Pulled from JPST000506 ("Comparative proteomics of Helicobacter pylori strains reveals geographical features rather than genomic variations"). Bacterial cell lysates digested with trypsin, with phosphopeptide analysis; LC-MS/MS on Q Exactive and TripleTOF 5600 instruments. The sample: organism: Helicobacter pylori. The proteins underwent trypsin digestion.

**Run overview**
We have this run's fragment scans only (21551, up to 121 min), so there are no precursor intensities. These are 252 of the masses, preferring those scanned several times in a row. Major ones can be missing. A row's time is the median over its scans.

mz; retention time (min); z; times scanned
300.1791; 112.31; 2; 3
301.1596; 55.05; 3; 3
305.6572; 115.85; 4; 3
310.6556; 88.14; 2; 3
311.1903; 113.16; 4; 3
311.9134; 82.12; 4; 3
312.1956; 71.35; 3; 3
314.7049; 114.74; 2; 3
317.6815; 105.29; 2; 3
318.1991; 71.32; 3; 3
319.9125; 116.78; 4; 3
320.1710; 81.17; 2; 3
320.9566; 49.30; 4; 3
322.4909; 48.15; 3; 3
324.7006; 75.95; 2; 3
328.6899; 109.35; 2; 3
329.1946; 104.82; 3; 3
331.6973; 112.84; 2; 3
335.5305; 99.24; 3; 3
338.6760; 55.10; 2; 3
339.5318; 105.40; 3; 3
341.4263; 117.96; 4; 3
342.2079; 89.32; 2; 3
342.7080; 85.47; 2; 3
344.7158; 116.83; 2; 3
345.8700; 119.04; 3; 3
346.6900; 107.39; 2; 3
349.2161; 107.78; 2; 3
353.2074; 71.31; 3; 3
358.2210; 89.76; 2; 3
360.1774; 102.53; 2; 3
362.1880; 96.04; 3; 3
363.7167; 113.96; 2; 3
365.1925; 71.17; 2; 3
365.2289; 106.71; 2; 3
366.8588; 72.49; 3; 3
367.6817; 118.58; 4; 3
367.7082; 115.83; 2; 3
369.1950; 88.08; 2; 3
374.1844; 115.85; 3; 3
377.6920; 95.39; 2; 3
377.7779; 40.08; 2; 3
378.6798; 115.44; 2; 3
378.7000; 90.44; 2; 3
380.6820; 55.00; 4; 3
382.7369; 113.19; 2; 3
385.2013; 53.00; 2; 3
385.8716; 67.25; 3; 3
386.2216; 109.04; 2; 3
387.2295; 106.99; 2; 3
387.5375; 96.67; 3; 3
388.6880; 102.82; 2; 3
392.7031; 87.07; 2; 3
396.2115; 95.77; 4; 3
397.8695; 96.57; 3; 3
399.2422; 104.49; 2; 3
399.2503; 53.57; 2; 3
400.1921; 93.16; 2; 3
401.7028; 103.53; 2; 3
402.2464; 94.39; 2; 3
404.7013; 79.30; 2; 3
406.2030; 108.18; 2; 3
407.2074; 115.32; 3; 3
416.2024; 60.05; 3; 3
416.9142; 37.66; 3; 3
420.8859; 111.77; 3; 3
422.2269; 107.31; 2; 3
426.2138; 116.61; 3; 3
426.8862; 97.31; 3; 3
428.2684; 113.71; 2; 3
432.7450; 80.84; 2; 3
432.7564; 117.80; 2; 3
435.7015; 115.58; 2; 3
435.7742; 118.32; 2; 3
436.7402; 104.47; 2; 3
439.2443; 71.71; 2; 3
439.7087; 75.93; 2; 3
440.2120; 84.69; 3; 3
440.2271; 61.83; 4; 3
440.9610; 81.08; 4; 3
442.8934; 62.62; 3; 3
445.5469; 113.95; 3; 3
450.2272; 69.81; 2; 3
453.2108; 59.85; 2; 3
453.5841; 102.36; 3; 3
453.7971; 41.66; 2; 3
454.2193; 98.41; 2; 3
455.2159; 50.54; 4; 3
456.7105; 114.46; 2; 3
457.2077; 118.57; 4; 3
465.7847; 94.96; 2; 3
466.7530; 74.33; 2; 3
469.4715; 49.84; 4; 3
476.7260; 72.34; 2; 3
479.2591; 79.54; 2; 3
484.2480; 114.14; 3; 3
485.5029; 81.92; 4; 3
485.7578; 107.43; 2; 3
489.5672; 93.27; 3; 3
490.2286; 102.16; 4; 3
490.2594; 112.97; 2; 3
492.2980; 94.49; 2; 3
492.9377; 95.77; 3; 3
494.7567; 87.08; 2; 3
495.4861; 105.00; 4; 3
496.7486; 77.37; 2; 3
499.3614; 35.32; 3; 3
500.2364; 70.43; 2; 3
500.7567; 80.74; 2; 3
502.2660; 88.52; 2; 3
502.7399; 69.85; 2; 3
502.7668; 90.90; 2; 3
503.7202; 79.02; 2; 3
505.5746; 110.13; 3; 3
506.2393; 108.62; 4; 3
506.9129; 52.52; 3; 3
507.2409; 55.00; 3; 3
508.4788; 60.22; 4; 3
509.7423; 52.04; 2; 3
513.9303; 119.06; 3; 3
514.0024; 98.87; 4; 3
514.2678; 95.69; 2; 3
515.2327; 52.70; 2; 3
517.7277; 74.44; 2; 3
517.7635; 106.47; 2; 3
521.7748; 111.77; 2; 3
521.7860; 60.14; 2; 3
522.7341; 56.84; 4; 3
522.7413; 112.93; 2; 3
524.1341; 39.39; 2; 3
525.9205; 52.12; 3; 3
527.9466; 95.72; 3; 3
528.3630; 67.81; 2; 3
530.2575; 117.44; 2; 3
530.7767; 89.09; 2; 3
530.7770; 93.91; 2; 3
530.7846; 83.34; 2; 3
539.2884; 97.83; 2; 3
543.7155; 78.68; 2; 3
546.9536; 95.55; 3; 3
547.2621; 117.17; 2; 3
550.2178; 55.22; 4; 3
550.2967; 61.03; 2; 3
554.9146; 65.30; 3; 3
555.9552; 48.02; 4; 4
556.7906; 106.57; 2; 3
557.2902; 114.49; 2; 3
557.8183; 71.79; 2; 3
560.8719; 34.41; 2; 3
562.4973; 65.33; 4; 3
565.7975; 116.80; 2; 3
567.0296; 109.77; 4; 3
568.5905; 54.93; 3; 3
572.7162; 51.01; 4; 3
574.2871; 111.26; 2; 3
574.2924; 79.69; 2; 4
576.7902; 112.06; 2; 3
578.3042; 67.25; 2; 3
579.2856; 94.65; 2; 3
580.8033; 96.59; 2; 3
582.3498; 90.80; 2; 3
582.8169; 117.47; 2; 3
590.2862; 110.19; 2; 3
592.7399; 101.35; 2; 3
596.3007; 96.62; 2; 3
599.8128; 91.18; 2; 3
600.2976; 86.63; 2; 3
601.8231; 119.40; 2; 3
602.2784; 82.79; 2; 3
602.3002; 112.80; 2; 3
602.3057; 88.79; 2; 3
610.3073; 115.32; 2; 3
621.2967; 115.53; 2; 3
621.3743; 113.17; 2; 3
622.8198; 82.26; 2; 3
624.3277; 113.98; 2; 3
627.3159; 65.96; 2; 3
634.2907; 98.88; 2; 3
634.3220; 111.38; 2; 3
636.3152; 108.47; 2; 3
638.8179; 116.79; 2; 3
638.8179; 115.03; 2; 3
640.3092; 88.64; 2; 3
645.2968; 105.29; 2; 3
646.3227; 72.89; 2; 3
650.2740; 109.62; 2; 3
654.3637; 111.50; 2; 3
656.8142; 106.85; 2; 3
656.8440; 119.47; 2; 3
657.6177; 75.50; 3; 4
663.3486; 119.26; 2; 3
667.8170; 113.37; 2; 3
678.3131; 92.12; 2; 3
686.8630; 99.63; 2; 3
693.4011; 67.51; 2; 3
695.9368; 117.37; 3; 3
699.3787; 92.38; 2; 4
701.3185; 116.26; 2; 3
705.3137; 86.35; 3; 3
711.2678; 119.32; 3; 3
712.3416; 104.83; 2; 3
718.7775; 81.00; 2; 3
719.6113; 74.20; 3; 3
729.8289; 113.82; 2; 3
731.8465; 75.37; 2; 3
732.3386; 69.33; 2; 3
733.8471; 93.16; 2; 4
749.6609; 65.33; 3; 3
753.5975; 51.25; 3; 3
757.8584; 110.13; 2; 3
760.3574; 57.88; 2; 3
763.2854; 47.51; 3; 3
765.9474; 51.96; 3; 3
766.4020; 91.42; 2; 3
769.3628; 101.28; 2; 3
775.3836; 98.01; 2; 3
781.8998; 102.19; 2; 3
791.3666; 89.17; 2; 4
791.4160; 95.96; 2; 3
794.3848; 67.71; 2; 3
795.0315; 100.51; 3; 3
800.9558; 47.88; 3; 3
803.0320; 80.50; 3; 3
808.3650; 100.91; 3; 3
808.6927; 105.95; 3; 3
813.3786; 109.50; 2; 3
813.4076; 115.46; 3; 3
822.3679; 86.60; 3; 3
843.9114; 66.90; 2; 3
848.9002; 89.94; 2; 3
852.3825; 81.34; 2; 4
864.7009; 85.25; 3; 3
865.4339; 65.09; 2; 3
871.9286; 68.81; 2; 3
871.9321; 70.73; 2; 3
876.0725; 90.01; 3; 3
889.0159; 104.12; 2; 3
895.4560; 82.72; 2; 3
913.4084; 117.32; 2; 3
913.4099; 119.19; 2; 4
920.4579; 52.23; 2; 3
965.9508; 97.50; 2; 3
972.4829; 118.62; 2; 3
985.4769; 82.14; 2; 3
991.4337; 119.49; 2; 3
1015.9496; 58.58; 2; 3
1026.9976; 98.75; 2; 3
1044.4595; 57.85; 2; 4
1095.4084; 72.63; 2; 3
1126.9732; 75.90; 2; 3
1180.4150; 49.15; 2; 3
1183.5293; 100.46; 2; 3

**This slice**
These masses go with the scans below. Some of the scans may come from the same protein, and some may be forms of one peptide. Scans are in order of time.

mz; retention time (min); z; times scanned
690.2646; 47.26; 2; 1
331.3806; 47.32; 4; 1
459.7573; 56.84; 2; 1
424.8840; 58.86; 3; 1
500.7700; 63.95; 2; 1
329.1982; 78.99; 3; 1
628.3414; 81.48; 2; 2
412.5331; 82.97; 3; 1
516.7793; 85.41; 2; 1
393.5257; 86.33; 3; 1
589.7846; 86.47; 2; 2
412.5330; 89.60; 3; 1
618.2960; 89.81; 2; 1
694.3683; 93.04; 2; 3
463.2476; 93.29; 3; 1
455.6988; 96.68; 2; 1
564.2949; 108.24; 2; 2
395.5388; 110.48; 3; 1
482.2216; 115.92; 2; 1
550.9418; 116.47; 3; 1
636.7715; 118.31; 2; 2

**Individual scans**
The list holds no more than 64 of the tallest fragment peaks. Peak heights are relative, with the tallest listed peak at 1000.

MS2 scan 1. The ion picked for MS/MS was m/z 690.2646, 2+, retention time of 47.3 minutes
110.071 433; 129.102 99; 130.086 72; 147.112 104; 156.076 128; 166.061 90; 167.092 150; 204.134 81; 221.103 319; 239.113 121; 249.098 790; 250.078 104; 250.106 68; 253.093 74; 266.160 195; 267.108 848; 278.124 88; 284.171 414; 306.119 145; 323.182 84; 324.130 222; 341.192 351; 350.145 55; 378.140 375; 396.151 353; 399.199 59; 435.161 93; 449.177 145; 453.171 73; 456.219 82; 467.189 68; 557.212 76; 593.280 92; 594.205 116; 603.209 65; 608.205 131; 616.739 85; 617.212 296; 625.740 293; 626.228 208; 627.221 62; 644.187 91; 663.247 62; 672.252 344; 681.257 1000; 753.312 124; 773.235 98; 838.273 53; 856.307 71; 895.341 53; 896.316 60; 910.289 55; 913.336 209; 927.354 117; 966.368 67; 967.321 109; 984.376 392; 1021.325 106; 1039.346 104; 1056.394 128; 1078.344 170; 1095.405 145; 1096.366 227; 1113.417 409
Peptide call: EHEAC[Carbamidomethyl]C[Carbamidomethyl]H[Carbamidomethyl]DHK (50%); alternatively EHEAC[Carbamidomethyl]C[Carbamidomethyl]HD[Carbamidomethyl]HK (15%); alternatively EHEAC[Carbamidomethyl]C[Carbamidomethyl]HDH[Carbamidomethyl]K (10%)
The doubt is over which residue is modified.
Protein: 10 kDa chaperonin (hspA, Q6A0R4), if the peptide is right
Peaks accounted for, assuming the first: 681.257 p-H2O++, 267.108 b2, 249.098 b2-H2O, 110.071 immonium H, 284.171 y2, 1113.417 y8, 984.376 y7, 378.140 b3-H2O, 396.151 b3, 617.212 b9++, 625.740 y9++, 1096.366 b8, 913.336 y6, 266.160 y2-H2O, 1078.344 b8-H2O, 449.177 b4-H2O, 1095.405 y8-H2O, 608.205 b9-H2O++, 753.312 y5, 239.113 a2, 147.112 y1, 129.102 y1-H2O, 593.280 y4, 616.739 y9-H2O++, 557.212 y8++, 253.093 int DH, 130.086 y1-NH3, 467.189 b4, 966.368 y7-H2O, 627.221 b5, 896.316 y6-NH3, 399.199 y3

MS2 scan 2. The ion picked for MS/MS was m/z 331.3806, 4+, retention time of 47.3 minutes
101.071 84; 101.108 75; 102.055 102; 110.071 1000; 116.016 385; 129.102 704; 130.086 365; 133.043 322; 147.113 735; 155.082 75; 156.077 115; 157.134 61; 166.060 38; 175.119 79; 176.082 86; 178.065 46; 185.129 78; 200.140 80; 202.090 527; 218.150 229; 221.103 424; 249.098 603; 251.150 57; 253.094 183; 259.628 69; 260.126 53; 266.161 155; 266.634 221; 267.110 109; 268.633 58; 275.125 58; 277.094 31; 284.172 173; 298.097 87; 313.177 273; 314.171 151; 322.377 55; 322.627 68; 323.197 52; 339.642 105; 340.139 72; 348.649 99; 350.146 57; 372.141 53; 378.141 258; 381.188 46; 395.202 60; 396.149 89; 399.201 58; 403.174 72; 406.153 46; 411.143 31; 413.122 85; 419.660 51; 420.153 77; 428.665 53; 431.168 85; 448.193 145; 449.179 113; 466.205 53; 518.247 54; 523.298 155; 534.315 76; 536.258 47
Peptide call: EHEAC[Carbamidomethyl]C[Carbamidomethyl]HDHK (99%)
Protein: 10 kDa chaperonin (hspA, Q6A0R4)
Peaks accounted for: 110.071 immonium H, 147.113 y1, 129.102 y1-H2O, 249.098 b2-H2O, 130.086 y1-NH3, 133.043 immonium C(cam), 378.141 b3-H2O, 253.094 int HD, 284.172 y2, 266.161 y2-H2O, 449.179 b4-H2O, 267.110 b2, 339.642 y5-H2O++, 102.055 a1, 348.649 y5++, 396.149 b3, 298.097 int C[Carbamidomethyl]H, 413.122 int C[Carbamidomethyl]HD, 420.153 y6-NH3++, 101.108 immonium K, 340.139 y5-NH3++, 259.628 y4-H2O++, 268.633 y4++, 399.201 y3, 518.247 y4-H2O, 428.665 y6++, 419.660 y6-H2O++, 536.258 y4, 381.188 y3-H2O

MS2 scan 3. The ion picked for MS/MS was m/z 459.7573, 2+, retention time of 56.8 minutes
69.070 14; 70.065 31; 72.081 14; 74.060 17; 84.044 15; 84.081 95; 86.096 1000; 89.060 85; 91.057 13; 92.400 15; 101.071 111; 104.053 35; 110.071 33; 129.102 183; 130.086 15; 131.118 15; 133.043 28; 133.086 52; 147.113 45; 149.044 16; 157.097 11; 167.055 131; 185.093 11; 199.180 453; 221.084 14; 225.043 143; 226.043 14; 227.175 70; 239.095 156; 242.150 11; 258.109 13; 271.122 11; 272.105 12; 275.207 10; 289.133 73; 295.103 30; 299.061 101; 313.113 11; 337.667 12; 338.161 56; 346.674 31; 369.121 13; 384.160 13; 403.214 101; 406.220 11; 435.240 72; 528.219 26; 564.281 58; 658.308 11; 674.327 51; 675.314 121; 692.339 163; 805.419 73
Peptide call: IIQEC[Carbamidomethyl]KK (99%)
Protein: ATP-dependent nuclease subunit B (HGK51_01415, A0ABD7CC44)
Peaks accounted for: 86.096 immonium L/I, 199.180 a2, 129.102 y1-H2O, 692.339 y5, 675.314 y5-NH3, 101.071 immonium Q, 403.214 y6++, 84.081 immonium K-NH3, 289.133 int C[Carbamidomethyl]K, 805.419 y6, 435.240 y3, 227.175 b2, 564.281 y4, 338.161 y5-NH3++, 674.327 y5-H2O, 147.113 y1, 346.674 y5++, 133.043 immonium C(cam), 130.086 y1-NH3, 84.044 immonium E-H2O, 258.109 int QE, 337.667 y5-H2O++, 242.150 int IQ, 275.207 y2

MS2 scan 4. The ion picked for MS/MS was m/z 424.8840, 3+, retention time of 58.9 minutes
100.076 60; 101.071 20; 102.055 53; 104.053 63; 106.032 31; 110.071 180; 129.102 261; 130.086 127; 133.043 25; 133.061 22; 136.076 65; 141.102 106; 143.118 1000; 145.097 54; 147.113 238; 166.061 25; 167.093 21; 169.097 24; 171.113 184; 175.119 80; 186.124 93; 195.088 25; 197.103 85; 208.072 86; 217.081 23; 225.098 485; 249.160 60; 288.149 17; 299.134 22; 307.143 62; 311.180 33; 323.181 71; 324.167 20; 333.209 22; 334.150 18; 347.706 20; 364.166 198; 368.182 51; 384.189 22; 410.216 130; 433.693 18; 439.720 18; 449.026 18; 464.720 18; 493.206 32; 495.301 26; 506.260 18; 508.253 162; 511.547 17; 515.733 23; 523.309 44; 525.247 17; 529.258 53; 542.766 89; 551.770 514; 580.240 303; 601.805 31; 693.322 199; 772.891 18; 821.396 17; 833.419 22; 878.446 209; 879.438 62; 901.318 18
Peptide call: AVSHK[Carbamidomethyl]ISEGC[Carbamidomethyl]K (70%)
Protein: 10 kDa chaperonin (hspA, Q6A0R4), if the peptide is right
Peaks accounted for: 143.118 a2, 551.770 y9++, 225.098 int SH, 580.240 y5, 129.102 y1-H2O, 147.113 y1, 878.446 y7, 693.322 y6, 364.166 y3, 171.113 b2, 110.071 immonium H, 508.253 y8++, 410.216 int SHK[Carbamidomethyl], 130.086 y1-NH3, 542.766 y9-H2O++, 197.103 int SH-CO, 323.181 int HK[Carbamidomethyl], 307.143 y2, 102.055 immonium E, 368.182 y9+++, 493.206 y4, 133.043 immonium C(cam), 217.081 int SE, 324.167 int VSH, 439.720 y7++

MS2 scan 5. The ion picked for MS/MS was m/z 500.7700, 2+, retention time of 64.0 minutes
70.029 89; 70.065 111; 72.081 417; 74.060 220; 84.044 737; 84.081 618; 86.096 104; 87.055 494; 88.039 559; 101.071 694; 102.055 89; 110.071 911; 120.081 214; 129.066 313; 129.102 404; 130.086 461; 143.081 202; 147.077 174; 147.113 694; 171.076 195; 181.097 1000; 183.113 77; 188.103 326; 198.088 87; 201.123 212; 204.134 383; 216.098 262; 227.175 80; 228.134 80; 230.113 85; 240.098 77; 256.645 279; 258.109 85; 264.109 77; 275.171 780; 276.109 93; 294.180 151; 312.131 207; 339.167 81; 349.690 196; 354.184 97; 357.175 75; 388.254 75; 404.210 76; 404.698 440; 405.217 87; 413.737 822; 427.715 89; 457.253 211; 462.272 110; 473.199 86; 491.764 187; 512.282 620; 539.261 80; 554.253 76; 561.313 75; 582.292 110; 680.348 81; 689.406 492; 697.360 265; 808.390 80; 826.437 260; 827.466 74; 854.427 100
Peptide call: SSHARPAFK (99%)
Protein: Methionine aminopeptidase (map, P56102)
Peaks accounted for: 110.071 immonium H, 413.737 y7++, 147.113 y1, 84.081 immonium K-NH3, 689.406 y6, 130.086 y1-NH3, 129.102 y1-H2O, 120.081 immonium F, 457.253 y8++, 312.131 b3, 491.764 p-H2O++, 147.077 a2, 294.180 y2, 70.065 immonium P, 462.272 y4, 854.427 b8, 354.184 b7++, 427.715 b8++, 405.217 y7-NH3++, 539.261 b5

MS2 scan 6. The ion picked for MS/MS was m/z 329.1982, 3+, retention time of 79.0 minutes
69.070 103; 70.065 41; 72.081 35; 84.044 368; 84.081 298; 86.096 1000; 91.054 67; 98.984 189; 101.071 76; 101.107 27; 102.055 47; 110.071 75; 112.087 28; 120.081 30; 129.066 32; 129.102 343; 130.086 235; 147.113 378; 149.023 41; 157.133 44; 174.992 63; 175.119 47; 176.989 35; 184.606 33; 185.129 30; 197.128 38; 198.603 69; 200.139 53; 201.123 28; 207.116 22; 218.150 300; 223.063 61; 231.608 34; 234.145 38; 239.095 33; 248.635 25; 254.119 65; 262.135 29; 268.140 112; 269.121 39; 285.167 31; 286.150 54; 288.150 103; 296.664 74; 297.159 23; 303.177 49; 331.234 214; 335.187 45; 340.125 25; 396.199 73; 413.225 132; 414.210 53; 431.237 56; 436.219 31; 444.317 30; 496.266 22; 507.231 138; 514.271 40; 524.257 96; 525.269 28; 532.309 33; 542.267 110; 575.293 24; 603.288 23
Peptide call: ERQQILAK (99%)
Protein: ATP-dependent nuclease subunit B (HGK51_01415, A0ABD7CC44)
Peaks accounted for: 86.096 immonium L/I, 147.113 y1, 84.044 immonium E-H2O, 129.102 y1-H2O, 218.150 y2, 84.081 immonium K-NH3, 130.086 y1-NH3, 331.234 y3, 413.225 int RQQ, 268.140 b2-H2O, 542.267 b4, 524.257 b4-H2O, 101.071 immonium Q, 396.199 b3-H2O, 198.603 b3-H2O++, 286.150 b2, 200.139 y2-H2O, 414.210 b3, 102.055 a1, 157.133 int LA-CO, 514.271 a4, 269.121 b2-NH3, 285.167 int RQ, 185.129 int LA, 444.317 y4, 112.087 immonium R-NH3, 201.123 y2-NH3, 101.107 immonium K

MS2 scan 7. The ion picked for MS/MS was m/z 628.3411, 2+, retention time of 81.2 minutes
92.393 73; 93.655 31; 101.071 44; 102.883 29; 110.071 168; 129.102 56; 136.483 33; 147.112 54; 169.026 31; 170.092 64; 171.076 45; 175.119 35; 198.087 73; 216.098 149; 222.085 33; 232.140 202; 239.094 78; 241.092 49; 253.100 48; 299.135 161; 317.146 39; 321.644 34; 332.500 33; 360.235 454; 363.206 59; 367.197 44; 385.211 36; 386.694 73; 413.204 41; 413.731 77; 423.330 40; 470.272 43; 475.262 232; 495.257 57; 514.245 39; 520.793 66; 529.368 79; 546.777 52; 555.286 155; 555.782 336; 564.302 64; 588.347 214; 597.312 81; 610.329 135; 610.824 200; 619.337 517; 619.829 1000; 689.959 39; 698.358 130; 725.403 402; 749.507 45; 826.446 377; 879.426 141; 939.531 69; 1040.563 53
Peptide call: QSTITHIDGRK (99%)
Protein: Large ribosomal subunit protein uL18 (rplR, P56043)
Peaks accounted for: 619.829 p-NH3++, 619.337 p-H2O++, 360.235 y3, 725.403 y6, 826.446 y7, 475.262 y4, 588.347 y5, 110.071 immonium H, 299.135 b3-H2O, 555.286 b10++, 216.098 b2, 879.426 b8-NH3, 413.731 y7++, 198.087 b2-H2O, 939.531 y8, 520.793 y9++, 564.302 y10++, 363.206 y6++, 129.102 y1-H2O, 147.112 y1, 546.777 b10-NH3++, 101.071 a1, 470.272 y8++, 413.204 b4-NH3, 317.146 b3, 514.245 b5-NH3

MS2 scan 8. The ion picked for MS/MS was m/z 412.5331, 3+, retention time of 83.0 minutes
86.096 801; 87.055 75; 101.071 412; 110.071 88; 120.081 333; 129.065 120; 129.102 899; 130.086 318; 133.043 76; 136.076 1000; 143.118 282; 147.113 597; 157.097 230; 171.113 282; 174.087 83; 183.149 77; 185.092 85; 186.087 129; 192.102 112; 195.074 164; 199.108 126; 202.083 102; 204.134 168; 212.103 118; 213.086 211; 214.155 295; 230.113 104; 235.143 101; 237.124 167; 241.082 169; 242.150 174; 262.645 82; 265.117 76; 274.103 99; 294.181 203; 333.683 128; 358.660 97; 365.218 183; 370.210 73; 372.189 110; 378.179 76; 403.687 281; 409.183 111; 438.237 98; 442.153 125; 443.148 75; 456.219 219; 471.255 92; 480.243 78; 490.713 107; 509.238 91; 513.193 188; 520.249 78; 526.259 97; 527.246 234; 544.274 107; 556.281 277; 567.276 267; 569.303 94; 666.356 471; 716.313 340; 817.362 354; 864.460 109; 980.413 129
Peptide call: VGVYTC[Carbamidomethyl]GAH[Carbamidomethyl]SK (70%)
Protein: Cytosol aminopeptidase (pepA, O25294), if the peptide is right
Peaks accounted for: 136.076 immonium Y, 129.102 a2, 147.113 y1, 817.362 y7, 716.313 y6, 130.086 y1-NH3, 556.281 y5, 157.097 b2, 980.413 y8, 409.183 y7++, 490.713 y8++, 358.660 y6++, 110.071 immonium H, 133.043 immonium C(cam)

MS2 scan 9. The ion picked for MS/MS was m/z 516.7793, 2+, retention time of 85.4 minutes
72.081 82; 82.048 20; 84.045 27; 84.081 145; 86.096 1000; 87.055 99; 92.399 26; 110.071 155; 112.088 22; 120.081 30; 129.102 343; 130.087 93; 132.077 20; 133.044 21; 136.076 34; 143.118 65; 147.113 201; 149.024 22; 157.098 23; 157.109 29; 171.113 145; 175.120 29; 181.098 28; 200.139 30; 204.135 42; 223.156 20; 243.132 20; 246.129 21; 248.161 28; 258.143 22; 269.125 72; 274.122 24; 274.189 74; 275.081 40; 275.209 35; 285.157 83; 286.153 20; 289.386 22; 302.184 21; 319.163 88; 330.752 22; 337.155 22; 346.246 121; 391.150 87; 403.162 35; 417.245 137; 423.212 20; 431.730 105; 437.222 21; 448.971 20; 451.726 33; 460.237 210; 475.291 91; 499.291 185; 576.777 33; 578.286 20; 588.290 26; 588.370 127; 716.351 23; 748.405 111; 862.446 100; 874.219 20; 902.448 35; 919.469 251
Peptide call: LGNC[Carbamidomethyl]LEAKK (99%)
Protein: ATP-dependent nuclease subunit B (HGK51_01415, A0ABD7CC44)
Peaks accounted for: 86.096 immonium L/I, 129.102 y1-H2O, 919.469 y8, 460.237 y8++, 147.113 y1, 84.081 immonium K-NH3, 171.113 b2, 588.370 y5, 346.246 y3, 748.405 y6, 431.730 y7++, 862.446 y7, 87.055 immonium N, 130.087 y1-NH3, 475.291 y4, 285.157 b3, 143.118 a2, 275.081 int NC[Carbamidomethyl], 275.209 y2, 902.448 y8-NH3, 451.726 y8-NH3++, 200.139 int AK, 84.045 immonium E-H2O, 274.122 int C[Carbamidomethyl]L, 133.044 immonium C(cam), 246.129 int C[Carbamidomethyl]L-CO, 243.132 int LE, 423.212 y7-NH3++

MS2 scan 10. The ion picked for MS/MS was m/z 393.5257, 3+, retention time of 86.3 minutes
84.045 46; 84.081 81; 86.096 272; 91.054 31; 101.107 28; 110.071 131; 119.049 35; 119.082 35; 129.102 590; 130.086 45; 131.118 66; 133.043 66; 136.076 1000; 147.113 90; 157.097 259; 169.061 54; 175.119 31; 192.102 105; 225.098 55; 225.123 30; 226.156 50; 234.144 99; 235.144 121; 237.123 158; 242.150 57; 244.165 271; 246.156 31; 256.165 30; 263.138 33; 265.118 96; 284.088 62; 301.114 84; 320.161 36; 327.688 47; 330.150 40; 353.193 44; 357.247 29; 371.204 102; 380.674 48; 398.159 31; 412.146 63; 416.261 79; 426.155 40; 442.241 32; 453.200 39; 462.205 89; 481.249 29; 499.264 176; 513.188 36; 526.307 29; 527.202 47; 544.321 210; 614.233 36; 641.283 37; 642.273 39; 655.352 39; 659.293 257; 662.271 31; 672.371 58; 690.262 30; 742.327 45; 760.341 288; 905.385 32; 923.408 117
Peptide call: VGVYTC[Carbamidomethyl]GAHSK (99%)
Protein: Cytosol aminopeptidase (pepA, O25294)
Peaks accounted for: 136.076 immonium Y, 129.102 a2, 760.341 y7, 157.097 b2, 659.293 y6, 499.264 y5, 237.123 int YT-CO, 110.071 immonium H, 235.144 int VY-CO, 923.408 y8, 371.204 y3, 234.144 y2, 265.118 int YT, 147.113 y1, 462.205 y8++, 84.081 immonium K-NH3, 133.043 immonium C(cam), 225.098 int HS, 380.674 y7++, 130.086 y1-NH3, 742.327 y7-H2O, 353.193 y3-H2O, 426.155 int C[Carbamidomethyl]GAH, 330.150 y6++, 642.273 y6-NH3, 453.200 y8-H2O++, 641.283 y6-H2O, 320.161 int GVY, 263.138 int VY, 905.385 y8-H2O, 442.241 y4, 256.165 b3, 481.249 y5-H2O, 101.107 immonium K

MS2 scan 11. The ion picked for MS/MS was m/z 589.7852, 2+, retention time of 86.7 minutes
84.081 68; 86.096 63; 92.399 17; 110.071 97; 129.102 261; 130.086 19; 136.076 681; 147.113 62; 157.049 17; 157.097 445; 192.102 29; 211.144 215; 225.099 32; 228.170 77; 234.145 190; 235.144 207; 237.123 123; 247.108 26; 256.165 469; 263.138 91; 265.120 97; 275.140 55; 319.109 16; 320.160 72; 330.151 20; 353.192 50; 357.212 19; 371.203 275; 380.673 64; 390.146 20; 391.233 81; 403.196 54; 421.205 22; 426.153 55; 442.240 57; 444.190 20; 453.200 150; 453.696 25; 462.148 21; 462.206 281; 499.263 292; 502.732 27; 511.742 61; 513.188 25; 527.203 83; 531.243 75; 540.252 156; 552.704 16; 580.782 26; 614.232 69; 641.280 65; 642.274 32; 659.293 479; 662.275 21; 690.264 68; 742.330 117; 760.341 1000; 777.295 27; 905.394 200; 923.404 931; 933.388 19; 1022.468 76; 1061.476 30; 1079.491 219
Same neutral mass as scan 10, at another charge and at about the same time. The peaks in common include scan 10's y4, y5, y6, y6++, y7, y7++, y8 and y8++.
Peptide call: VGVYTC[Carbamidomethyl]GAHSK (99%)
Protein: Cytosol aminopeptidase (pepA, O25294)
Peaks accounted for: 760.341 y7, 923.404 y8, 136.076 immonium Y, 659.293 y6, 256.165 b3, 157.097 b2, 499.263 y5, 462.206 y8++, 371.203 y3, 129.102 a2, 1079.491 y10, 235.144 int VY-CO, 905.394 y8-H2O, 234.145 y2, 540.252 y10++, 453.200 y8-H2O++, 237.123 int YT-CO, 742.330 y7-H2O, 265.120 int YT, 110.071 immonium H, 263.138 int VY, 228.170 a3, 1022.468 y9, 531.243 y10-H2O++, 320.160 int GVY, 84.081 immonium K-NH3, 641.280 y6-H2O, 380.673 y7++, 147.113 y1, 511.742 y9++, 442.240 y4, 426.153 int C[Carbamidomethyl]GAH, 353.192 y3-H2O, 225.099 int HS, 1061.476 y10-H2O, 502.732 y9-H2O++, 580.782 p-H2O++, 247.108 int YT-H2O, 453.696 y8-NH3++, 421.205 int GVYT, 390.146 int TC[Carbamidomethyl]GA, 330.151 y6++, 130.086 y1-NH3, 319.109 int TC[Carbamidomethyl]G

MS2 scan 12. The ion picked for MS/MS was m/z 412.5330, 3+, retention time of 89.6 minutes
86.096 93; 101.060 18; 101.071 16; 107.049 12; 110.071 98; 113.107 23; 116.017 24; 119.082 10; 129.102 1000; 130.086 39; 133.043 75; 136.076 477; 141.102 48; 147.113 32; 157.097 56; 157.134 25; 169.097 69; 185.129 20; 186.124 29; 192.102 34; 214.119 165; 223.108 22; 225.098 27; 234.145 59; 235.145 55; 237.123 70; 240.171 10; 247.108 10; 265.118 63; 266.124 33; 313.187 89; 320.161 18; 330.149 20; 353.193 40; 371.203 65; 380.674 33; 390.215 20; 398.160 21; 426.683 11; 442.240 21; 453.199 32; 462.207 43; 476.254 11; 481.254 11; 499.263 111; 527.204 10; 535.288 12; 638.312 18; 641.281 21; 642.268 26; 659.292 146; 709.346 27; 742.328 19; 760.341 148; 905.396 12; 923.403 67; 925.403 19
Relative to scan 11, the neutral mass is about 57.02 Da heavier. The peaks in common include scan 11's y4, y5, y6, y6++, y7, y7++, y8 and y8++. Moved by the same mass: that scan's b2 to 214.119, b3 to 313.187.
Peptide call: [Carbamidomethyl]-VGVYTC[Carbamidomethyl]GAHSK (90%)
Protein: Cytosol aminopeptidase (pepA, O25294)
Peaks accounted for: 129.102 a1, 136.076 immonium Y, 214.119 b2, 760.341 y7, 659.292 y6, 499.263 y5, 110.071 immonium H, 313.187 b3, 133.043 immonium C(cam), 237.123 int YT-CO, 923.403 y8, 371.203 y3, 265.118 int YT, 234.145 y2, 157.097 b1, 462.207 y8++, 353.193 y3-H2O, 130.086 y1-NH3, 266.124 int GAH, 380.674 y7++, 453.199 y8-H2O++, 147.113 y1, 186.124 a2, 225.098 int HS, 642.268 y6-NH3, 442.240 y4, 641.281 y6-H2O, 330.149 y6++, 742.328 y7-H2O, 320.161 int GVY, 905.396 y8-H2O, 476.254 b4, 481.254 y5-H2O, 247.108 int YT-H2O

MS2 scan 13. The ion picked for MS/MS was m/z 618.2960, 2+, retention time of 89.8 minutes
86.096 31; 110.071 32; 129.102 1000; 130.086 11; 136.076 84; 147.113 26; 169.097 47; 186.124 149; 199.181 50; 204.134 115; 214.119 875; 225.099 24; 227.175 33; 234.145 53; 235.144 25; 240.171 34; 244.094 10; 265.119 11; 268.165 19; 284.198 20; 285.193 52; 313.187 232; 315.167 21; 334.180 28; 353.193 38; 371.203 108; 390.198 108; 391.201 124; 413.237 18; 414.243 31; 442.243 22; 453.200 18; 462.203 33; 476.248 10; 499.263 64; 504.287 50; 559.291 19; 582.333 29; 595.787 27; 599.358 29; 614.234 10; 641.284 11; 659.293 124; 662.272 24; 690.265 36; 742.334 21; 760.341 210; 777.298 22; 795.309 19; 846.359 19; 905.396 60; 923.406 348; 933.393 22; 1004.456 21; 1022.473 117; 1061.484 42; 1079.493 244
The same neutral mass as scan 12, in a different charge state and at about the same time. The peaks in common include that scan's y2, y3, y4, y5, y6, y7, y8 and y8++.
Peptide call: [Carbamidomethyl]-VGVYTC[Carbamidomethyl]GAHSK (90%)
Protein: Cytosol aminopeptidase (pepA, O25294)
Peaks accounted for: 129.102 a1, 214.119 b2, 923.406 y8, 1079.493 y10, 313.187 b3, 760.341 y7, 186.124 a2, 659.293 y6, 1022.473 y9, 371.203 y3, 136.076 immonium Y, 499.263 y5, 905.396 y8-H2O, 234.145 y2, 285.193 a3, 1061.484 y10-H2O, 353.193 y3-H2O, 462.203 y8++, 110.071 immonium H, 147.113 y1, 225.099 int HS, 442.243 y4, 1004.456 y9-H2O, 742.334 y7-H2O, 559.291 b5-H2O, 453.200 y8-H2O++, 641.284 y6-H2O, 130.086 y1-NH3, 265.119 int YT, 476.248 b4

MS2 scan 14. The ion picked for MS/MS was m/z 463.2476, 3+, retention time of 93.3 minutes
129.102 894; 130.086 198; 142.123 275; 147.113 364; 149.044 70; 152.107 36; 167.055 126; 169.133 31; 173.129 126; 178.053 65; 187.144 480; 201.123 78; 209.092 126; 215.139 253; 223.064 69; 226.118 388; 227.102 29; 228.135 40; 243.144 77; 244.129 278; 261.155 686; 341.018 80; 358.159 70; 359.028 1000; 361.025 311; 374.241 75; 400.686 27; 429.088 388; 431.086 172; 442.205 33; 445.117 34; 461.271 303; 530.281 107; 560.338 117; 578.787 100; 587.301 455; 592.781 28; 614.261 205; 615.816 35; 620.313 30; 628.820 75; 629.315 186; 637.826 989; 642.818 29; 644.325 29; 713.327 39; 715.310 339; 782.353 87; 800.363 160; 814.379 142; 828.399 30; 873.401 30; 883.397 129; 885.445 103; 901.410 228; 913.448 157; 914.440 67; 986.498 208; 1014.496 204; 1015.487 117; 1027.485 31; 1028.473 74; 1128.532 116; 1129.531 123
Peptide call: ITNNRNDVSINK (99%)
Protein: ATP-dependent nuclease subunit B (HGK51_01415, A0ABD7CC44)
Peaks accounted for: 637.826 y11++, 129.102 y1-H2O, 261.155 y2, 187.144 a2, 587.301 y10++, 147.113 y1, 461.271 y4, 244.129 y2-NH3, 215.139 b2, 986.498 a9, 1014.496 b9, 130.086 y1-NH3, 629.315 y11-NH3++, 173.129 int SI-CO, 560.338 y5, 530.281 y9++, 578.787 y10-NH3++, 201.123 int SI, 243.144 y2-H2O, 374.241 y3, 628.820 y11-H2O++, 228.135 int IN, 828.399 b7

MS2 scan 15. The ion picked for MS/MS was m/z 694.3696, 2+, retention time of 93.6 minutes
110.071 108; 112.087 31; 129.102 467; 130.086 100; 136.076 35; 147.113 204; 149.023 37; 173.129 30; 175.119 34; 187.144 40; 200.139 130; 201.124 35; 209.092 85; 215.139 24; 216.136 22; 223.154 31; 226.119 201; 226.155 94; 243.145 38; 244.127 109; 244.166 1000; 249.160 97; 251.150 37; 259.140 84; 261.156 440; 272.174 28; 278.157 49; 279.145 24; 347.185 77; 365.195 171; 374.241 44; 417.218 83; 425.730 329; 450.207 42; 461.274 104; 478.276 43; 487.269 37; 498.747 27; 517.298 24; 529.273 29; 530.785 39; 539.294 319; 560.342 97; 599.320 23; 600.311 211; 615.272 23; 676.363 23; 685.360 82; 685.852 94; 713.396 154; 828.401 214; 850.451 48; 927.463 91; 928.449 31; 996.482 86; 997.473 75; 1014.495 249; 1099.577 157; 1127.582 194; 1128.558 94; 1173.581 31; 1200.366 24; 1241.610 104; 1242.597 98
The same neutral mass as scan 14, in a different charge state and at about the same time. Shared peaks include scan 14's b2, b7, b9, y1, y2, y3, y4 and y5.
Peptide call: ITNNRNDVSINK (99%)
Protein: ATP-dependent nuclease subunit B (HGK51_01415, A0ABD7CC44)
Peaks accounted for: 129.102 y1-H2O, 261.156 y2, 1014.495 b9, 828.401 b7, 147.113 y1, 1127.582 b10, 244.127 y2-NH3, 1241.610 b11, 461.274 y4, 130.086 y1-NH3, 560.342 y5, 685.852 p-NH3++, 927.463 b8, 996.482 b9-H2O, 685.360 p-H2O++, 997.473 b9-NH3, 374.241 y3, 187.144 a2, 243.145 y2-H2O, 1173.581 y10, 112.087 immonium R-NH3, 498.747 b9-H2O++, 215.139 b2, 599.320 b5

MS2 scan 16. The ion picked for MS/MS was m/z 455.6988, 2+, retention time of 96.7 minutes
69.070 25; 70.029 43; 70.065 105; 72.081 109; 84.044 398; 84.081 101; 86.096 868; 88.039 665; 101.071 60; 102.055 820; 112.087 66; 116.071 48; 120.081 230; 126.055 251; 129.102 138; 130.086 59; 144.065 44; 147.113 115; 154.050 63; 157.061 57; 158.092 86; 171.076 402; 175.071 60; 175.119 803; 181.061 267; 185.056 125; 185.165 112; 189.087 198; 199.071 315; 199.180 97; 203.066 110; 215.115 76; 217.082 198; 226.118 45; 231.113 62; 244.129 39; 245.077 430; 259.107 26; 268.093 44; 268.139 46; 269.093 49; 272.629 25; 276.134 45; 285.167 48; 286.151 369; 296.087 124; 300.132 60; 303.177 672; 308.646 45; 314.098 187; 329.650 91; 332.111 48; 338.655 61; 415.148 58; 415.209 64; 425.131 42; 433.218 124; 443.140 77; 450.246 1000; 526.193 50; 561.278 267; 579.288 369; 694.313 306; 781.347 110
Peptide call: ESDEFQR (99%)
Protein: 6-carboxy-5,6,7,8-tetrahydropterin synthase (HK440_05260, A0AAE7DU03)
Peaks accounted for: 450.246 y3, 102.055 a1, 175.119 y1, 303.177 y2, 88.039 immonium D, 245.077 int DE, 84.044 immonium E-H2O, 286.151 y2-NH3, 579.288 y4, 199.071 b2-H2O, 694.313 y5, 561.278 y4-H2O, 120.081 immonium F, 217.082 b2, 189.087 a2, 314.098 b3-H2O, 185.056 int SD-H2O, 433.218 y3-NH3, 203.066 int SD, 781.347 y6, 158.092 y1-NH3, 443.140 b4-H2O, 112.087 immonium R-NH3, 338.655 y5-H2O++, 101.071 immonium Q, 175.071 int SD-CO, 285.167 y2-H2O, 332.111 b3, 276.134 int FQ

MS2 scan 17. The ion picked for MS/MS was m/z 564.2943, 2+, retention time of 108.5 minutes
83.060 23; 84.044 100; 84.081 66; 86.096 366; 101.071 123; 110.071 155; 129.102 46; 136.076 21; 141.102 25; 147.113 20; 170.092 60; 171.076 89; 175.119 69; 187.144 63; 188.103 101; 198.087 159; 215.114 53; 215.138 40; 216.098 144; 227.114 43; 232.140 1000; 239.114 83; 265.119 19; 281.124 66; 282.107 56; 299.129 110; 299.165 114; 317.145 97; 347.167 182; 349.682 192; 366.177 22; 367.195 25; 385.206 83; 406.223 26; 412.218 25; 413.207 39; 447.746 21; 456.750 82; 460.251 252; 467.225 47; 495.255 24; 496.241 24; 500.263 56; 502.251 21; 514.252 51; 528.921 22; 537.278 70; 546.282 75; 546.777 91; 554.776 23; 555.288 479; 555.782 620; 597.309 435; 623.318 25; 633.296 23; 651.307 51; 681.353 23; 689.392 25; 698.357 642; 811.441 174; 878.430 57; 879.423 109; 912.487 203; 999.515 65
Against scan 7, the neutral mass is about 128.09 Da lighter. Recurring here: that scan's b2 and b3. Shifted by that mass: scan 7's y3 to 232.140 (y2 here), y4 to 347.167 (y3 here), y5 to 460.251 (y4 here), y6 to 597.309 (y5 here), y7 to 698.357 (y6 here).
Peptide call: QSTITHIDGR (99%)
Protein: Large ribosomal subunit protein uL18 (rplR, P56043)
Peaks accounted for: 232.140 y2, 698.357 y6, 555.782 p-NH3++, 555.288 p-H2O++, 597.309 y5, 86.096 immonium L/I, 460.251 y4, 912.487 y8, 349.682 y6++, 347.167 y3, 811.441 y7, 198.087 b2-H2O, 110.071 immonium H, 216.098 b2, 101.071 a1, 879.423 b8-NH3, 188.103 a2, 84.044 immonium Q-NH3, 317.145 b3, 239.114 int TH, 456.750 y8++, 175.119 y1, 999.515 y9, 187.144 int TI-CO, 878.430 b8-H2O, 500.263 y9++, 215.114 y2-NH3, 651.307 b6-NH3, 514.252 b5-NH3, 467.225 int THID, 215.138 int TI, 406.223 y7++, 412.218 b4-H2O, 366.177 int HID, 447.746 y8-H2O++

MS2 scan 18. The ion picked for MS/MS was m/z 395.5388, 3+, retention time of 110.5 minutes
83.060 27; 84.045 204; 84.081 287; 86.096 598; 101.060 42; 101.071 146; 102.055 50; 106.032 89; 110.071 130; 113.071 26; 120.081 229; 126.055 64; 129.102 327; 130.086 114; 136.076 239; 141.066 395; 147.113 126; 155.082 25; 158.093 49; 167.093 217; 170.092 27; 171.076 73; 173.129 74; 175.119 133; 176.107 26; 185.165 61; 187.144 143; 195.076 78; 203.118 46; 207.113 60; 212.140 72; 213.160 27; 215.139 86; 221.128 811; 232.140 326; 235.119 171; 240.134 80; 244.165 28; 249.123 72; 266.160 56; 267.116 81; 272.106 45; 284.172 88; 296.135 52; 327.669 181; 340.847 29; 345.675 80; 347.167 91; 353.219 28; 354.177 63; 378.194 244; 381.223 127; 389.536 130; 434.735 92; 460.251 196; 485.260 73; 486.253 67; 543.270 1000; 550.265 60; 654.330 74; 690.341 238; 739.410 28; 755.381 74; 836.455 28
Against scan 17, this peptide measures about 57.02 Da heavier. The peaks in common include scan 17's y1, y2, y3 and y4. Shifted by that mass, divided by the ion's charge: that scan's y5 to 654.330, y6 to 755.381, y6++ to 378.194, y7++ to 434.735, y8++ to 485.260.
Peptide call: QSTITH[Carbamidomethyl]IDGR (90%)
Protein: Large ribosomal subunit protein uL18 (rplR, P56043)
Peaks accounted for: 86.096 immonium L/I, 232.140 y2, 378.194 y6++, 84.045 immonium Q-NH3, 460.251 y4, 327.669 y5++, 101.071 a1, 175.119 y1, 110.071 immonium H, 389.536 p-H2O+++, 434.735 y7++, 347.167 y3, 755.381 y6, 654.330 y5, 485.260 y8++, 354.177 b6-H2O++, 158.093 y1-NH3

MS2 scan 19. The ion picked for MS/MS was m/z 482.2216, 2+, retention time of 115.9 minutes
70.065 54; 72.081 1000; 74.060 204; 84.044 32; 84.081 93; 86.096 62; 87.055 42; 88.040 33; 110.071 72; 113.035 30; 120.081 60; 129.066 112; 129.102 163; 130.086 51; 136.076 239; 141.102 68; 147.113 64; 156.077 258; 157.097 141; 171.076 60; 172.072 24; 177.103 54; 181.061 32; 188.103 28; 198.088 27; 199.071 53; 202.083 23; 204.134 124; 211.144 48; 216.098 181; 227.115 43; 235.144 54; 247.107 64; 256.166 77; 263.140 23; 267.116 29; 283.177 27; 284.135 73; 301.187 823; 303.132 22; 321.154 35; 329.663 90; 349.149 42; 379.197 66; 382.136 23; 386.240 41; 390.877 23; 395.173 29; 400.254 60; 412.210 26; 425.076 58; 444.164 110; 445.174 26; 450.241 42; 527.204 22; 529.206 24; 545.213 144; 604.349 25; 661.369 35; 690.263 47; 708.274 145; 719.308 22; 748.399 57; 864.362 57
Relative to scan 10, this peptide measures about 215.13 Da lighter. Shared peaks include that scan's b2 and b3. Moved by the same mass: that scan's y3 to 156.077 (y1 here), y4 to 227.115 (y2 here), y5 to 284.135 (y3 here), y6 to 444.164 (y4 here), y7 to 545.213 (y5 here).
Peptide call: VGVYTC[Carbamidomethyl]GAH (99%)
Protein: Cytosol aminopeptidase (pepA, O25294)
Peaks accounted for: 72.081 immonium V, 156.077 y1, 136.076 immonium Y, 74.060 immonium T, 129.102 a2, 708.274 y6, 545.213 y5, 157.097 b2, 129.066 int GA, 444.164 y4, 256.166 b3, 284.135 y3, 110.071 immonium H, 864.362 y8, 235.144 int VY-CO, 690.263 y6-H2O, 227.115 y2, 395.173 y7-H2O++, 263.140 int VY, 527.204 y5-H2O

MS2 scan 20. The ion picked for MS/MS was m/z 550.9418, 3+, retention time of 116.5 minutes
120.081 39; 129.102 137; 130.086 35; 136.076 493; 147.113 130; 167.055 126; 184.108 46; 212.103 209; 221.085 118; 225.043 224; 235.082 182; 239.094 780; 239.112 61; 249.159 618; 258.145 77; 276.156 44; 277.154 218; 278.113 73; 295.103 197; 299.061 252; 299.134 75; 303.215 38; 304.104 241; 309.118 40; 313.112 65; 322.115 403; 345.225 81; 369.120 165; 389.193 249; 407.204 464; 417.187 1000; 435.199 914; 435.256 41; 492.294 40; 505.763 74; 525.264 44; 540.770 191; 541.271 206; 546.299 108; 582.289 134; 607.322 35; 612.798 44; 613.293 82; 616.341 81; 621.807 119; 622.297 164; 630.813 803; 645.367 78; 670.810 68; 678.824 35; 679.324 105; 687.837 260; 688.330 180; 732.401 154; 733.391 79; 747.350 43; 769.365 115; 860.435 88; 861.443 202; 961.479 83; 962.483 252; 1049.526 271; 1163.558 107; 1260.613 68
Peptide call: IYNPNSTESVNERK (99%)
Protein: Ribonucleoside-diphosphate reductase subunit beta (nrdB, P55983)
Peaks accounted for: 630.813 y11++, 249.159 a2, 136.076 immonium Y, 1049.526 y9, 687.837 y12++, 962.483 y8, 277.154 b2, 861.443 y7, 622.297 y11-NH3++, 732.401 y6, 129.102 y1-H2O, 582.289 y10++, 147.113 y1, 621.807 y11-H2O++, 769.365 y13++, 546.299 y4, 1163.558 y10, 679.324 y12-NH3++, 645.367 y5, 299.134 int PNS, 1260.613 y11, 525.264 y9++, 303.215 y2, 130.086 y1-NH3, 678.824 y12-H2O++

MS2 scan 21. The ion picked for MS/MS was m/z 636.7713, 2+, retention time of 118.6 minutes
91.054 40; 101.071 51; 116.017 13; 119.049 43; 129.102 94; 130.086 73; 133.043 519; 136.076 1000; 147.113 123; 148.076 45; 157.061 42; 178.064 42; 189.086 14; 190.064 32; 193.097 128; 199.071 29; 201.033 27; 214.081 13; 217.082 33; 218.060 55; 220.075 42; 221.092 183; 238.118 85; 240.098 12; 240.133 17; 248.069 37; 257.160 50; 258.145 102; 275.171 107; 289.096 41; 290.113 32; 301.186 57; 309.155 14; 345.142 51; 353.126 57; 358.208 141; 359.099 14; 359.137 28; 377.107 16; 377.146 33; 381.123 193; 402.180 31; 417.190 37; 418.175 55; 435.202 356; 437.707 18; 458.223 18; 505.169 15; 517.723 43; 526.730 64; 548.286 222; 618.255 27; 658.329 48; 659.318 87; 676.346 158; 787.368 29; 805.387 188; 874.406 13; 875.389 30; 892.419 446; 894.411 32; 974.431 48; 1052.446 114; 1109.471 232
Peptide call: YGC[Carbamidomethyl]SEQLC[Carbamidomethyl]QK (99%)
Protein: ATP-dependent nuclease subunit B (HGK51_01415, A0ABD7CC44)
Peaks accounted for: 136.076 immonium Y, 133.043 immonium C(cam), 892.419 y7, 435.202 y3, 1109.471 y9, 548.286 y4, 381.123 b3, 805.387 y6, 221.092 b2, 676.346 y5, 193.097 a2, 147.113 y1, 1052.446 y8, 275.171 y2, 258.145 y2-NH3, 129.102 y1-H2O, 659.318 y5-NH3, 130.086 y1-NH3, 526.730 y8++, 353.126 a3, 218.060 int GC[Carbamidomethyl], 418.175 y3-NH3, 345.142 int SEQ, 101.071 immonium Q, 257.160 y2-H2O, 517.723 y8-H2O++, 220.075 int C[Carbamidomethyl]S-CO, 289.096 int C[Carbamidomethyl]Q, 248.069 int C[Carbamidomethyl]S, 417.190 y3-H2O, 217.082 int SE, 190.064 int GC[Carbamidomethyl]-CO, 402.180 int QLC[Carbamidomethyl], 875.389 y7-NH3, 199.071 int SE-H2O, 787.368 y6-H2O, 458.223 int SEQL, 437.707 y7-H2O++, 505.169 int C[Carbamidomethyl]SEQ, 189.086 int SE-CO, 874.406 y7-H2O

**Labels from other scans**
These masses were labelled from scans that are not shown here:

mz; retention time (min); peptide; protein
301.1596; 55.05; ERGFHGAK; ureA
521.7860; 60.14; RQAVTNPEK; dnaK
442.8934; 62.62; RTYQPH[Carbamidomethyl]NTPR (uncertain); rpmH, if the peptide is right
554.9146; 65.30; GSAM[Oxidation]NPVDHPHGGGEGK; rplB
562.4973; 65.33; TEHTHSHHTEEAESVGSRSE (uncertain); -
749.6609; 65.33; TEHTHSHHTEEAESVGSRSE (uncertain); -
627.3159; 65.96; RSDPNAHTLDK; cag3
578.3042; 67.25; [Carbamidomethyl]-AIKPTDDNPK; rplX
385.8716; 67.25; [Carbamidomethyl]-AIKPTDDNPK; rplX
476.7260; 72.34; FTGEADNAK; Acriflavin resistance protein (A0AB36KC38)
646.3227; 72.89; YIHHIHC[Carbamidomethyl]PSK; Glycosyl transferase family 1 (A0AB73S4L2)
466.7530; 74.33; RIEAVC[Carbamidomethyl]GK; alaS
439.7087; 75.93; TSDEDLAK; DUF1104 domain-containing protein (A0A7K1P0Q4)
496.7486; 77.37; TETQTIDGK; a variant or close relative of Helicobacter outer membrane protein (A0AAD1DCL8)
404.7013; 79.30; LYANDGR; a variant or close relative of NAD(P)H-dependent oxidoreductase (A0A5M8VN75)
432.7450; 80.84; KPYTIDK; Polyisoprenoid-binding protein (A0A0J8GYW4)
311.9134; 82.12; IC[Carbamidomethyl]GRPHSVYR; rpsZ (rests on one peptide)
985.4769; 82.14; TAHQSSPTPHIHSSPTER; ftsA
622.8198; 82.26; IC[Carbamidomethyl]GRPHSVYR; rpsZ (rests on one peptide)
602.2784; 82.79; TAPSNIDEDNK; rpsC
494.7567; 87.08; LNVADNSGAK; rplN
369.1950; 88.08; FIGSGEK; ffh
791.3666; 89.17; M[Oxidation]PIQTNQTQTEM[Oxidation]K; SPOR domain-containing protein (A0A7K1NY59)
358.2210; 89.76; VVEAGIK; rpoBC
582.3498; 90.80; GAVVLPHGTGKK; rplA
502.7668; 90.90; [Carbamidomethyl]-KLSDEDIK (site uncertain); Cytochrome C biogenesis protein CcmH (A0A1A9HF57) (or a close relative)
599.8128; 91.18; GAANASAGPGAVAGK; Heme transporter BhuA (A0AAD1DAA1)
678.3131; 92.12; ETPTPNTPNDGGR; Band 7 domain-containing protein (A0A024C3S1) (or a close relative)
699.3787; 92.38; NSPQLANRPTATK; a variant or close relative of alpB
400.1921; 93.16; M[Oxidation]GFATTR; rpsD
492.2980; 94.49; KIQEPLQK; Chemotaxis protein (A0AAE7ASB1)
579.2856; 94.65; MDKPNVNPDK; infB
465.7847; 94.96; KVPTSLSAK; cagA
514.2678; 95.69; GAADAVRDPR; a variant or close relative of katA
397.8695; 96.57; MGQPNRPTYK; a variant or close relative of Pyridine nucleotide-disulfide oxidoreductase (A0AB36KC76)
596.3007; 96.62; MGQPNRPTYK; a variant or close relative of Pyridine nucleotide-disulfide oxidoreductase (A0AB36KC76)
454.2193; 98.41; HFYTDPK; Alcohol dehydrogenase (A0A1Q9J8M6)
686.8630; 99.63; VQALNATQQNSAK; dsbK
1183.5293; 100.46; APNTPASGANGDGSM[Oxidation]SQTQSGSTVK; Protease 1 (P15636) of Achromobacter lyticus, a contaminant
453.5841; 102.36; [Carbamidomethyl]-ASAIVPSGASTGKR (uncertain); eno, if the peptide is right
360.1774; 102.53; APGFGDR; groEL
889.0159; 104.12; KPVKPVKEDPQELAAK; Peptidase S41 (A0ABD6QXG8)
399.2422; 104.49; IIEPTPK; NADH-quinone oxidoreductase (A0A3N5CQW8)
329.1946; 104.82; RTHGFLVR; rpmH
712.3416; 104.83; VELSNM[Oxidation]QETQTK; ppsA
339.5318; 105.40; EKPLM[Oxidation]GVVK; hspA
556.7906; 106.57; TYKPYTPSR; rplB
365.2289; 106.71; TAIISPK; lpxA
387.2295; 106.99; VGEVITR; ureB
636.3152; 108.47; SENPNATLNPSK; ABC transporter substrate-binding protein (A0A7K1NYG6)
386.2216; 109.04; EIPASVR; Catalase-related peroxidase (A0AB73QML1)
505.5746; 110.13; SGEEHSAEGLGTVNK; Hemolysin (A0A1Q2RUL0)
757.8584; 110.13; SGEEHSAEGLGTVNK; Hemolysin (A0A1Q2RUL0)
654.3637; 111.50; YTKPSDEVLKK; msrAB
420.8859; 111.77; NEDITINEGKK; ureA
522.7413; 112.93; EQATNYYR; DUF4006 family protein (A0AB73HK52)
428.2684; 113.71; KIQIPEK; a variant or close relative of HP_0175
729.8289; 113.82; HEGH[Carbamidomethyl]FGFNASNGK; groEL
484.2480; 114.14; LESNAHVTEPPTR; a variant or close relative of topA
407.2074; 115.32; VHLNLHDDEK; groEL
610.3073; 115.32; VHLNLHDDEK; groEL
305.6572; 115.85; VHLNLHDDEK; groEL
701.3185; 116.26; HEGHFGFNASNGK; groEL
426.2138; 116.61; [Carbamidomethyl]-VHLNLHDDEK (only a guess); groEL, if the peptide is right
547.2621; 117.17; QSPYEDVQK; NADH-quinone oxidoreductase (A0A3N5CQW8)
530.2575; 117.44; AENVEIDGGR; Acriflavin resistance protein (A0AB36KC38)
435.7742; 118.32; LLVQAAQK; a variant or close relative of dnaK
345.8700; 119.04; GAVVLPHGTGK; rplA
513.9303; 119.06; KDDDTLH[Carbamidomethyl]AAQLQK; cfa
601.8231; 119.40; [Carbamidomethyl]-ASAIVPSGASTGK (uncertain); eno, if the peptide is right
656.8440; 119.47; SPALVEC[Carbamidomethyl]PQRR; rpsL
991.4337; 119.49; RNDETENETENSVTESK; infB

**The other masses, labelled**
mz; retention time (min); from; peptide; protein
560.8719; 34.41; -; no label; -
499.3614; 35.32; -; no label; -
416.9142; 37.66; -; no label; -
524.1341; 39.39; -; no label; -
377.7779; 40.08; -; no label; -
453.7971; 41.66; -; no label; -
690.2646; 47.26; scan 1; EHEAC[Carbamidomethyl]C[Carbamidomethyl]H[Carbamidomethyl]DHK (only a guess); hspA, if the peptide is right
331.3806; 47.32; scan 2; EHEAC[Carbamidomethyl]C[Carbamidomethyl]HDHK; hspA
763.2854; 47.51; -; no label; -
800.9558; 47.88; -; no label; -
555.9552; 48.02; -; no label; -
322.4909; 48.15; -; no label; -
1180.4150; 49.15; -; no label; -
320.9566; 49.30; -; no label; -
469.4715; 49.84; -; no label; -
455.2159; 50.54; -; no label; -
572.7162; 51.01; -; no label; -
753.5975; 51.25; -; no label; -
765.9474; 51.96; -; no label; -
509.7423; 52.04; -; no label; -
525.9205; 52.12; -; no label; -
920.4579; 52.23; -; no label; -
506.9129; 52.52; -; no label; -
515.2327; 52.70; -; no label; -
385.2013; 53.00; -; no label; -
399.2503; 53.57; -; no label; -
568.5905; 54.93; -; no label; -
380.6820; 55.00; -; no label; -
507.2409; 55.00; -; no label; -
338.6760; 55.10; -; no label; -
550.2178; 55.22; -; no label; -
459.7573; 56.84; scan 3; IIQEC[Carbamidomethyl]KK; ATP-dependent nuclease subunit B (A0ABD7CC44)
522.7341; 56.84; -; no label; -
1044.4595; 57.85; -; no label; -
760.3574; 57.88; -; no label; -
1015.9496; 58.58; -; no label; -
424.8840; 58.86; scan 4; AVSHK[Carbamidomethyl]ISEGC[Carbamidomethyl]K (uncertain); hspA, if the peptide is right
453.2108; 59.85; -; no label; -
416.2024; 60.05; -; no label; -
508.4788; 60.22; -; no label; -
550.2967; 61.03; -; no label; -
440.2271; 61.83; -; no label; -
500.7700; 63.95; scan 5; SSHARPAFK; map
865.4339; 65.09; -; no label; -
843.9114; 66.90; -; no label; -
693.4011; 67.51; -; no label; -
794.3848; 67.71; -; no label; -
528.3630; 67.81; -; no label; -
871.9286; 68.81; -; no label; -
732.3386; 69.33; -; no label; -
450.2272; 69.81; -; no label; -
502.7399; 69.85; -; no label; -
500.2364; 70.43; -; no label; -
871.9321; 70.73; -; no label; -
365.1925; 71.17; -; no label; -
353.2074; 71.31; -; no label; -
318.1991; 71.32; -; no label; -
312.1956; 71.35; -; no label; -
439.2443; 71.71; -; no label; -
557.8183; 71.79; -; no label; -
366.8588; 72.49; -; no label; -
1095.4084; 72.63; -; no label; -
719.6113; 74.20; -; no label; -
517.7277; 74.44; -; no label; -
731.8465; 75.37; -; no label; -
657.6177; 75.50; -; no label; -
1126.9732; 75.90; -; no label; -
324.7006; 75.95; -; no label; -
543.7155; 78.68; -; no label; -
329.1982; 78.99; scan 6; ERQQILAK; ATP-dependent nuclease subunit B (A0ABD7CC44)
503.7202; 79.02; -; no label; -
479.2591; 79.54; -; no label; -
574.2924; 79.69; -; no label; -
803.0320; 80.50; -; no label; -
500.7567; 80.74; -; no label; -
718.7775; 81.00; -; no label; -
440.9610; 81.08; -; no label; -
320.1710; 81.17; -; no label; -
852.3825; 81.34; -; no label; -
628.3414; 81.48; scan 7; QSTITHIDGRK; rplR
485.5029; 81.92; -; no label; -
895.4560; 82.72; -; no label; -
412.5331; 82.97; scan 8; VGVYTC[Carbamidomethyl]GAH[Carbamidomethyl]SK (uncertain); pepA, if the peptide is right
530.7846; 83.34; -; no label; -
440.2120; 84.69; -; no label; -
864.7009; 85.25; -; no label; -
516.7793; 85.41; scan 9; LGNC[Carbamidomethyl]LEAKK; ATP-dependent nuclease subunit B (A0ABD7CC44)
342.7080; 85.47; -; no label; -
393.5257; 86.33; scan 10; VGVYTC[Carbamidomethyl]GAHSK; pepA
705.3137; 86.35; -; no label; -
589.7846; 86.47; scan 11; VGVYTC[Carbamidomethyl]GAHSK; pepA
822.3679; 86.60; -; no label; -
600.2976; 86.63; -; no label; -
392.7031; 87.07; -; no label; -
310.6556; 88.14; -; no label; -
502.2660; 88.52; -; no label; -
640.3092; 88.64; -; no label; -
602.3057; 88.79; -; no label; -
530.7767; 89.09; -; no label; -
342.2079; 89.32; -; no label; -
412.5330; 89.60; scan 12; [Carbamidomethyl]-VGVYTC[Carbamidomethyl]GAHSK; pepA
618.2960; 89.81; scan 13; [Carbamidomethyl]-VGVYTC[Carbamidomethyl]GAHSK; pepA
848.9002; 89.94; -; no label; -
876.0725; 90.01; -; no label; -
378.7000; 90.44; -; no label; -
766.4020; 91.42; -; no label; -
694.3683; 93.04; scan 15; ITNNRNDVSINK; ATP-dependent nuclease subunit B (A0ABD7CC44)
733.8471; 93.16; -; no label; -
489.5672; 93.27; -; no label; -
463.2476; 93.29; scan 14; ITNNRNDVSINK; ATP-dependent nuclease subunit B (A0ABD7CC44)
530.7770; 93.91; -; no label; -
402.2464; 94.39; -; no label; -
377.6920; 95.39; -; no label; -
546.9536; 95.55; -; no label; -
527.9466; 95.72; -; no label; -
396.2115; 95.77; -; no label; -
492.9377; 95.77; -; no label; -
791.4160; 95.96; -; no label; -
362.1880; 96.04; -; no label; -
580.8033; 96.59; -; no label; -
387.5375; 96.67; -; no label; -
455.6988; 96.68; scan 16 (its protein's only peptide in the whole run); ESDEFQR; 6-carboxy-5,6,7,8-tetrahydropterin synthase (A0AAE7DU03) (rests on one peptide)
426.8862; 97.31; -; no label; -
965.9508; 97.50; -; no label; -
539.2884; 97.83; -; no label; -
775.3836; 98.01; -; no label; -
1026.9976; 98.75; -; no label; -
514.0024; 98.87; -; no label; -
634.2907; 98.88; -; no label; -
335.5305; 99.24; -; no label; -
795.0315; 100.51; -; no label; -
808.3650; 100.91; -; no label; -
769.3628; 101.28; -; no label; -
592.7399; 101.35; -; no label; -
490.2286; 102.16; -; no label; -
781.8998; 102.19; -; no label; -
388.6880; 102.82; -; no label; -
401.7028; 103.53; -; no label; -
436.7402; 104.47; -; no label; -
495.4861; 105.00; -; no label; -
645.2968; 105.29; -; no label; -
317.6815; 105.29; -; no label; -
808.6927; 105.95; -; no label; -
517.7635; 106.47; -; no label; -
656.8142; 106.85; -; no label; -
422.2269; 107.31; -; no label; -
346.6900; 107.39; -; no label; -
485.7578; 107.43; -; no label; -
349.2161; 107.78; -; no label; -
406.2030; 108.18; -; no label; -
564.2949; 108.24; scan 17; QSTITHIDGR; rplR
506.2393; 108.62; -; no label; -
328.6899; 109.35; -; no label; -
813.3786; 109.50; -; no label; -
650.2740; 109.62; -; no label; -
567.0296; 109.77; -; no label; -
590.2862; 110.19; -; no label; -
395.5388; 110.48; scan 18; QSTITH[Carbamidomethyl]IDGR; rplR
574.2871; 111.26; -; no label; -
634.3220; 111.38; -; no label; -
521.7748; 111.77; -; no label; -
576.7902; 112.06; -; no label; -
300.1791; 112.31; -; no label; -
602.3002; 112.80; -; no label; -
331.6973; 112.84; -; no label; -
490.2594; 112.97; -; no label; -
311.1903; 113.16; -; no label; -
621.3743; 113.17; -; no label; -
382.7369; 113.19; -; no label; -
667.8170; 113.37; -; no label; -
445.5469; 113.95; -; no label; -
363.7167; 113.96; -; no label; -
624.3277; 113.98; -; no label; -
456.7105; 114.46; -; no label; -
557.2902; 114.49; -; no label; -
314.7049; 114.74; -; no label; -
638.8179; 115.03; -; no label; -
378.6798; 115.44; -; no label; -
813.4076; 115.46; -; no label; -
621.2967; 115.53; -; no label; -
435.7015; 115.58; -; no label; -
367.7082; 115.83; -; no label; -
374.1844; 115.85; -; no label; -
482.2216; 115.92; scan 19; VGVYTC[Carbamidomethyl]GAH; pepA
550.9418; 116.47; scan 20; IYNPNSTESVNERK; nrdB
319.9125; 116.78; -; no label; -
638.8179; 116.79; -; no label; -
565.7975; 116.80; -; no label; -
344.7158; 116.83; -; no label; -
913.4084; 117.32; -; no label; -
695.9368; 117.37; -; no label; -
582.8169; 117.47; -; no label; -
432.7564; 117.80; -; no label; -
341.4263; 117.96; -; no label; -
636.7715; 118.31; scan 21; YGC[Carbamidomethyl]SEQLC[Carbamidomethyl]QK; ATP-dependent nuclease subunit B (A0ABD7CC44)
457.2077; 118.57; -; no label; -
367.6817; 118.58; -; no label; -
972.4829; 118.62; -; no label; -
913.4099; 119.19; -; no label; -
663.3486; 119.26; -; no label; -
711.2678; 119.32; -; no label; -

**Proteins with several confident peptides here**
- Scans 3, 6, 9, 14, 15 and 21: 5 peptides of ATP-dependent nuclease subunit B (HGK51_01415, A0ABD7CC44). These scans cover residues 90-101, 193-202, 329-336, 394-402 and 424-430 of its 430 residues.
- Scans 7, 17 and 18: 2 peptides of Large ribosomal subunit protein uL18 (rplR, P56043). These scans cover residues 53-63 of its 119 residues.
- Scans 10, 11, 12, 13 and 19: 2 peptides of Cytosol aminopeptidase (pepA, O25294). These scans cover residues 91-101 of its 496 residues. Scan 8 may belong here too.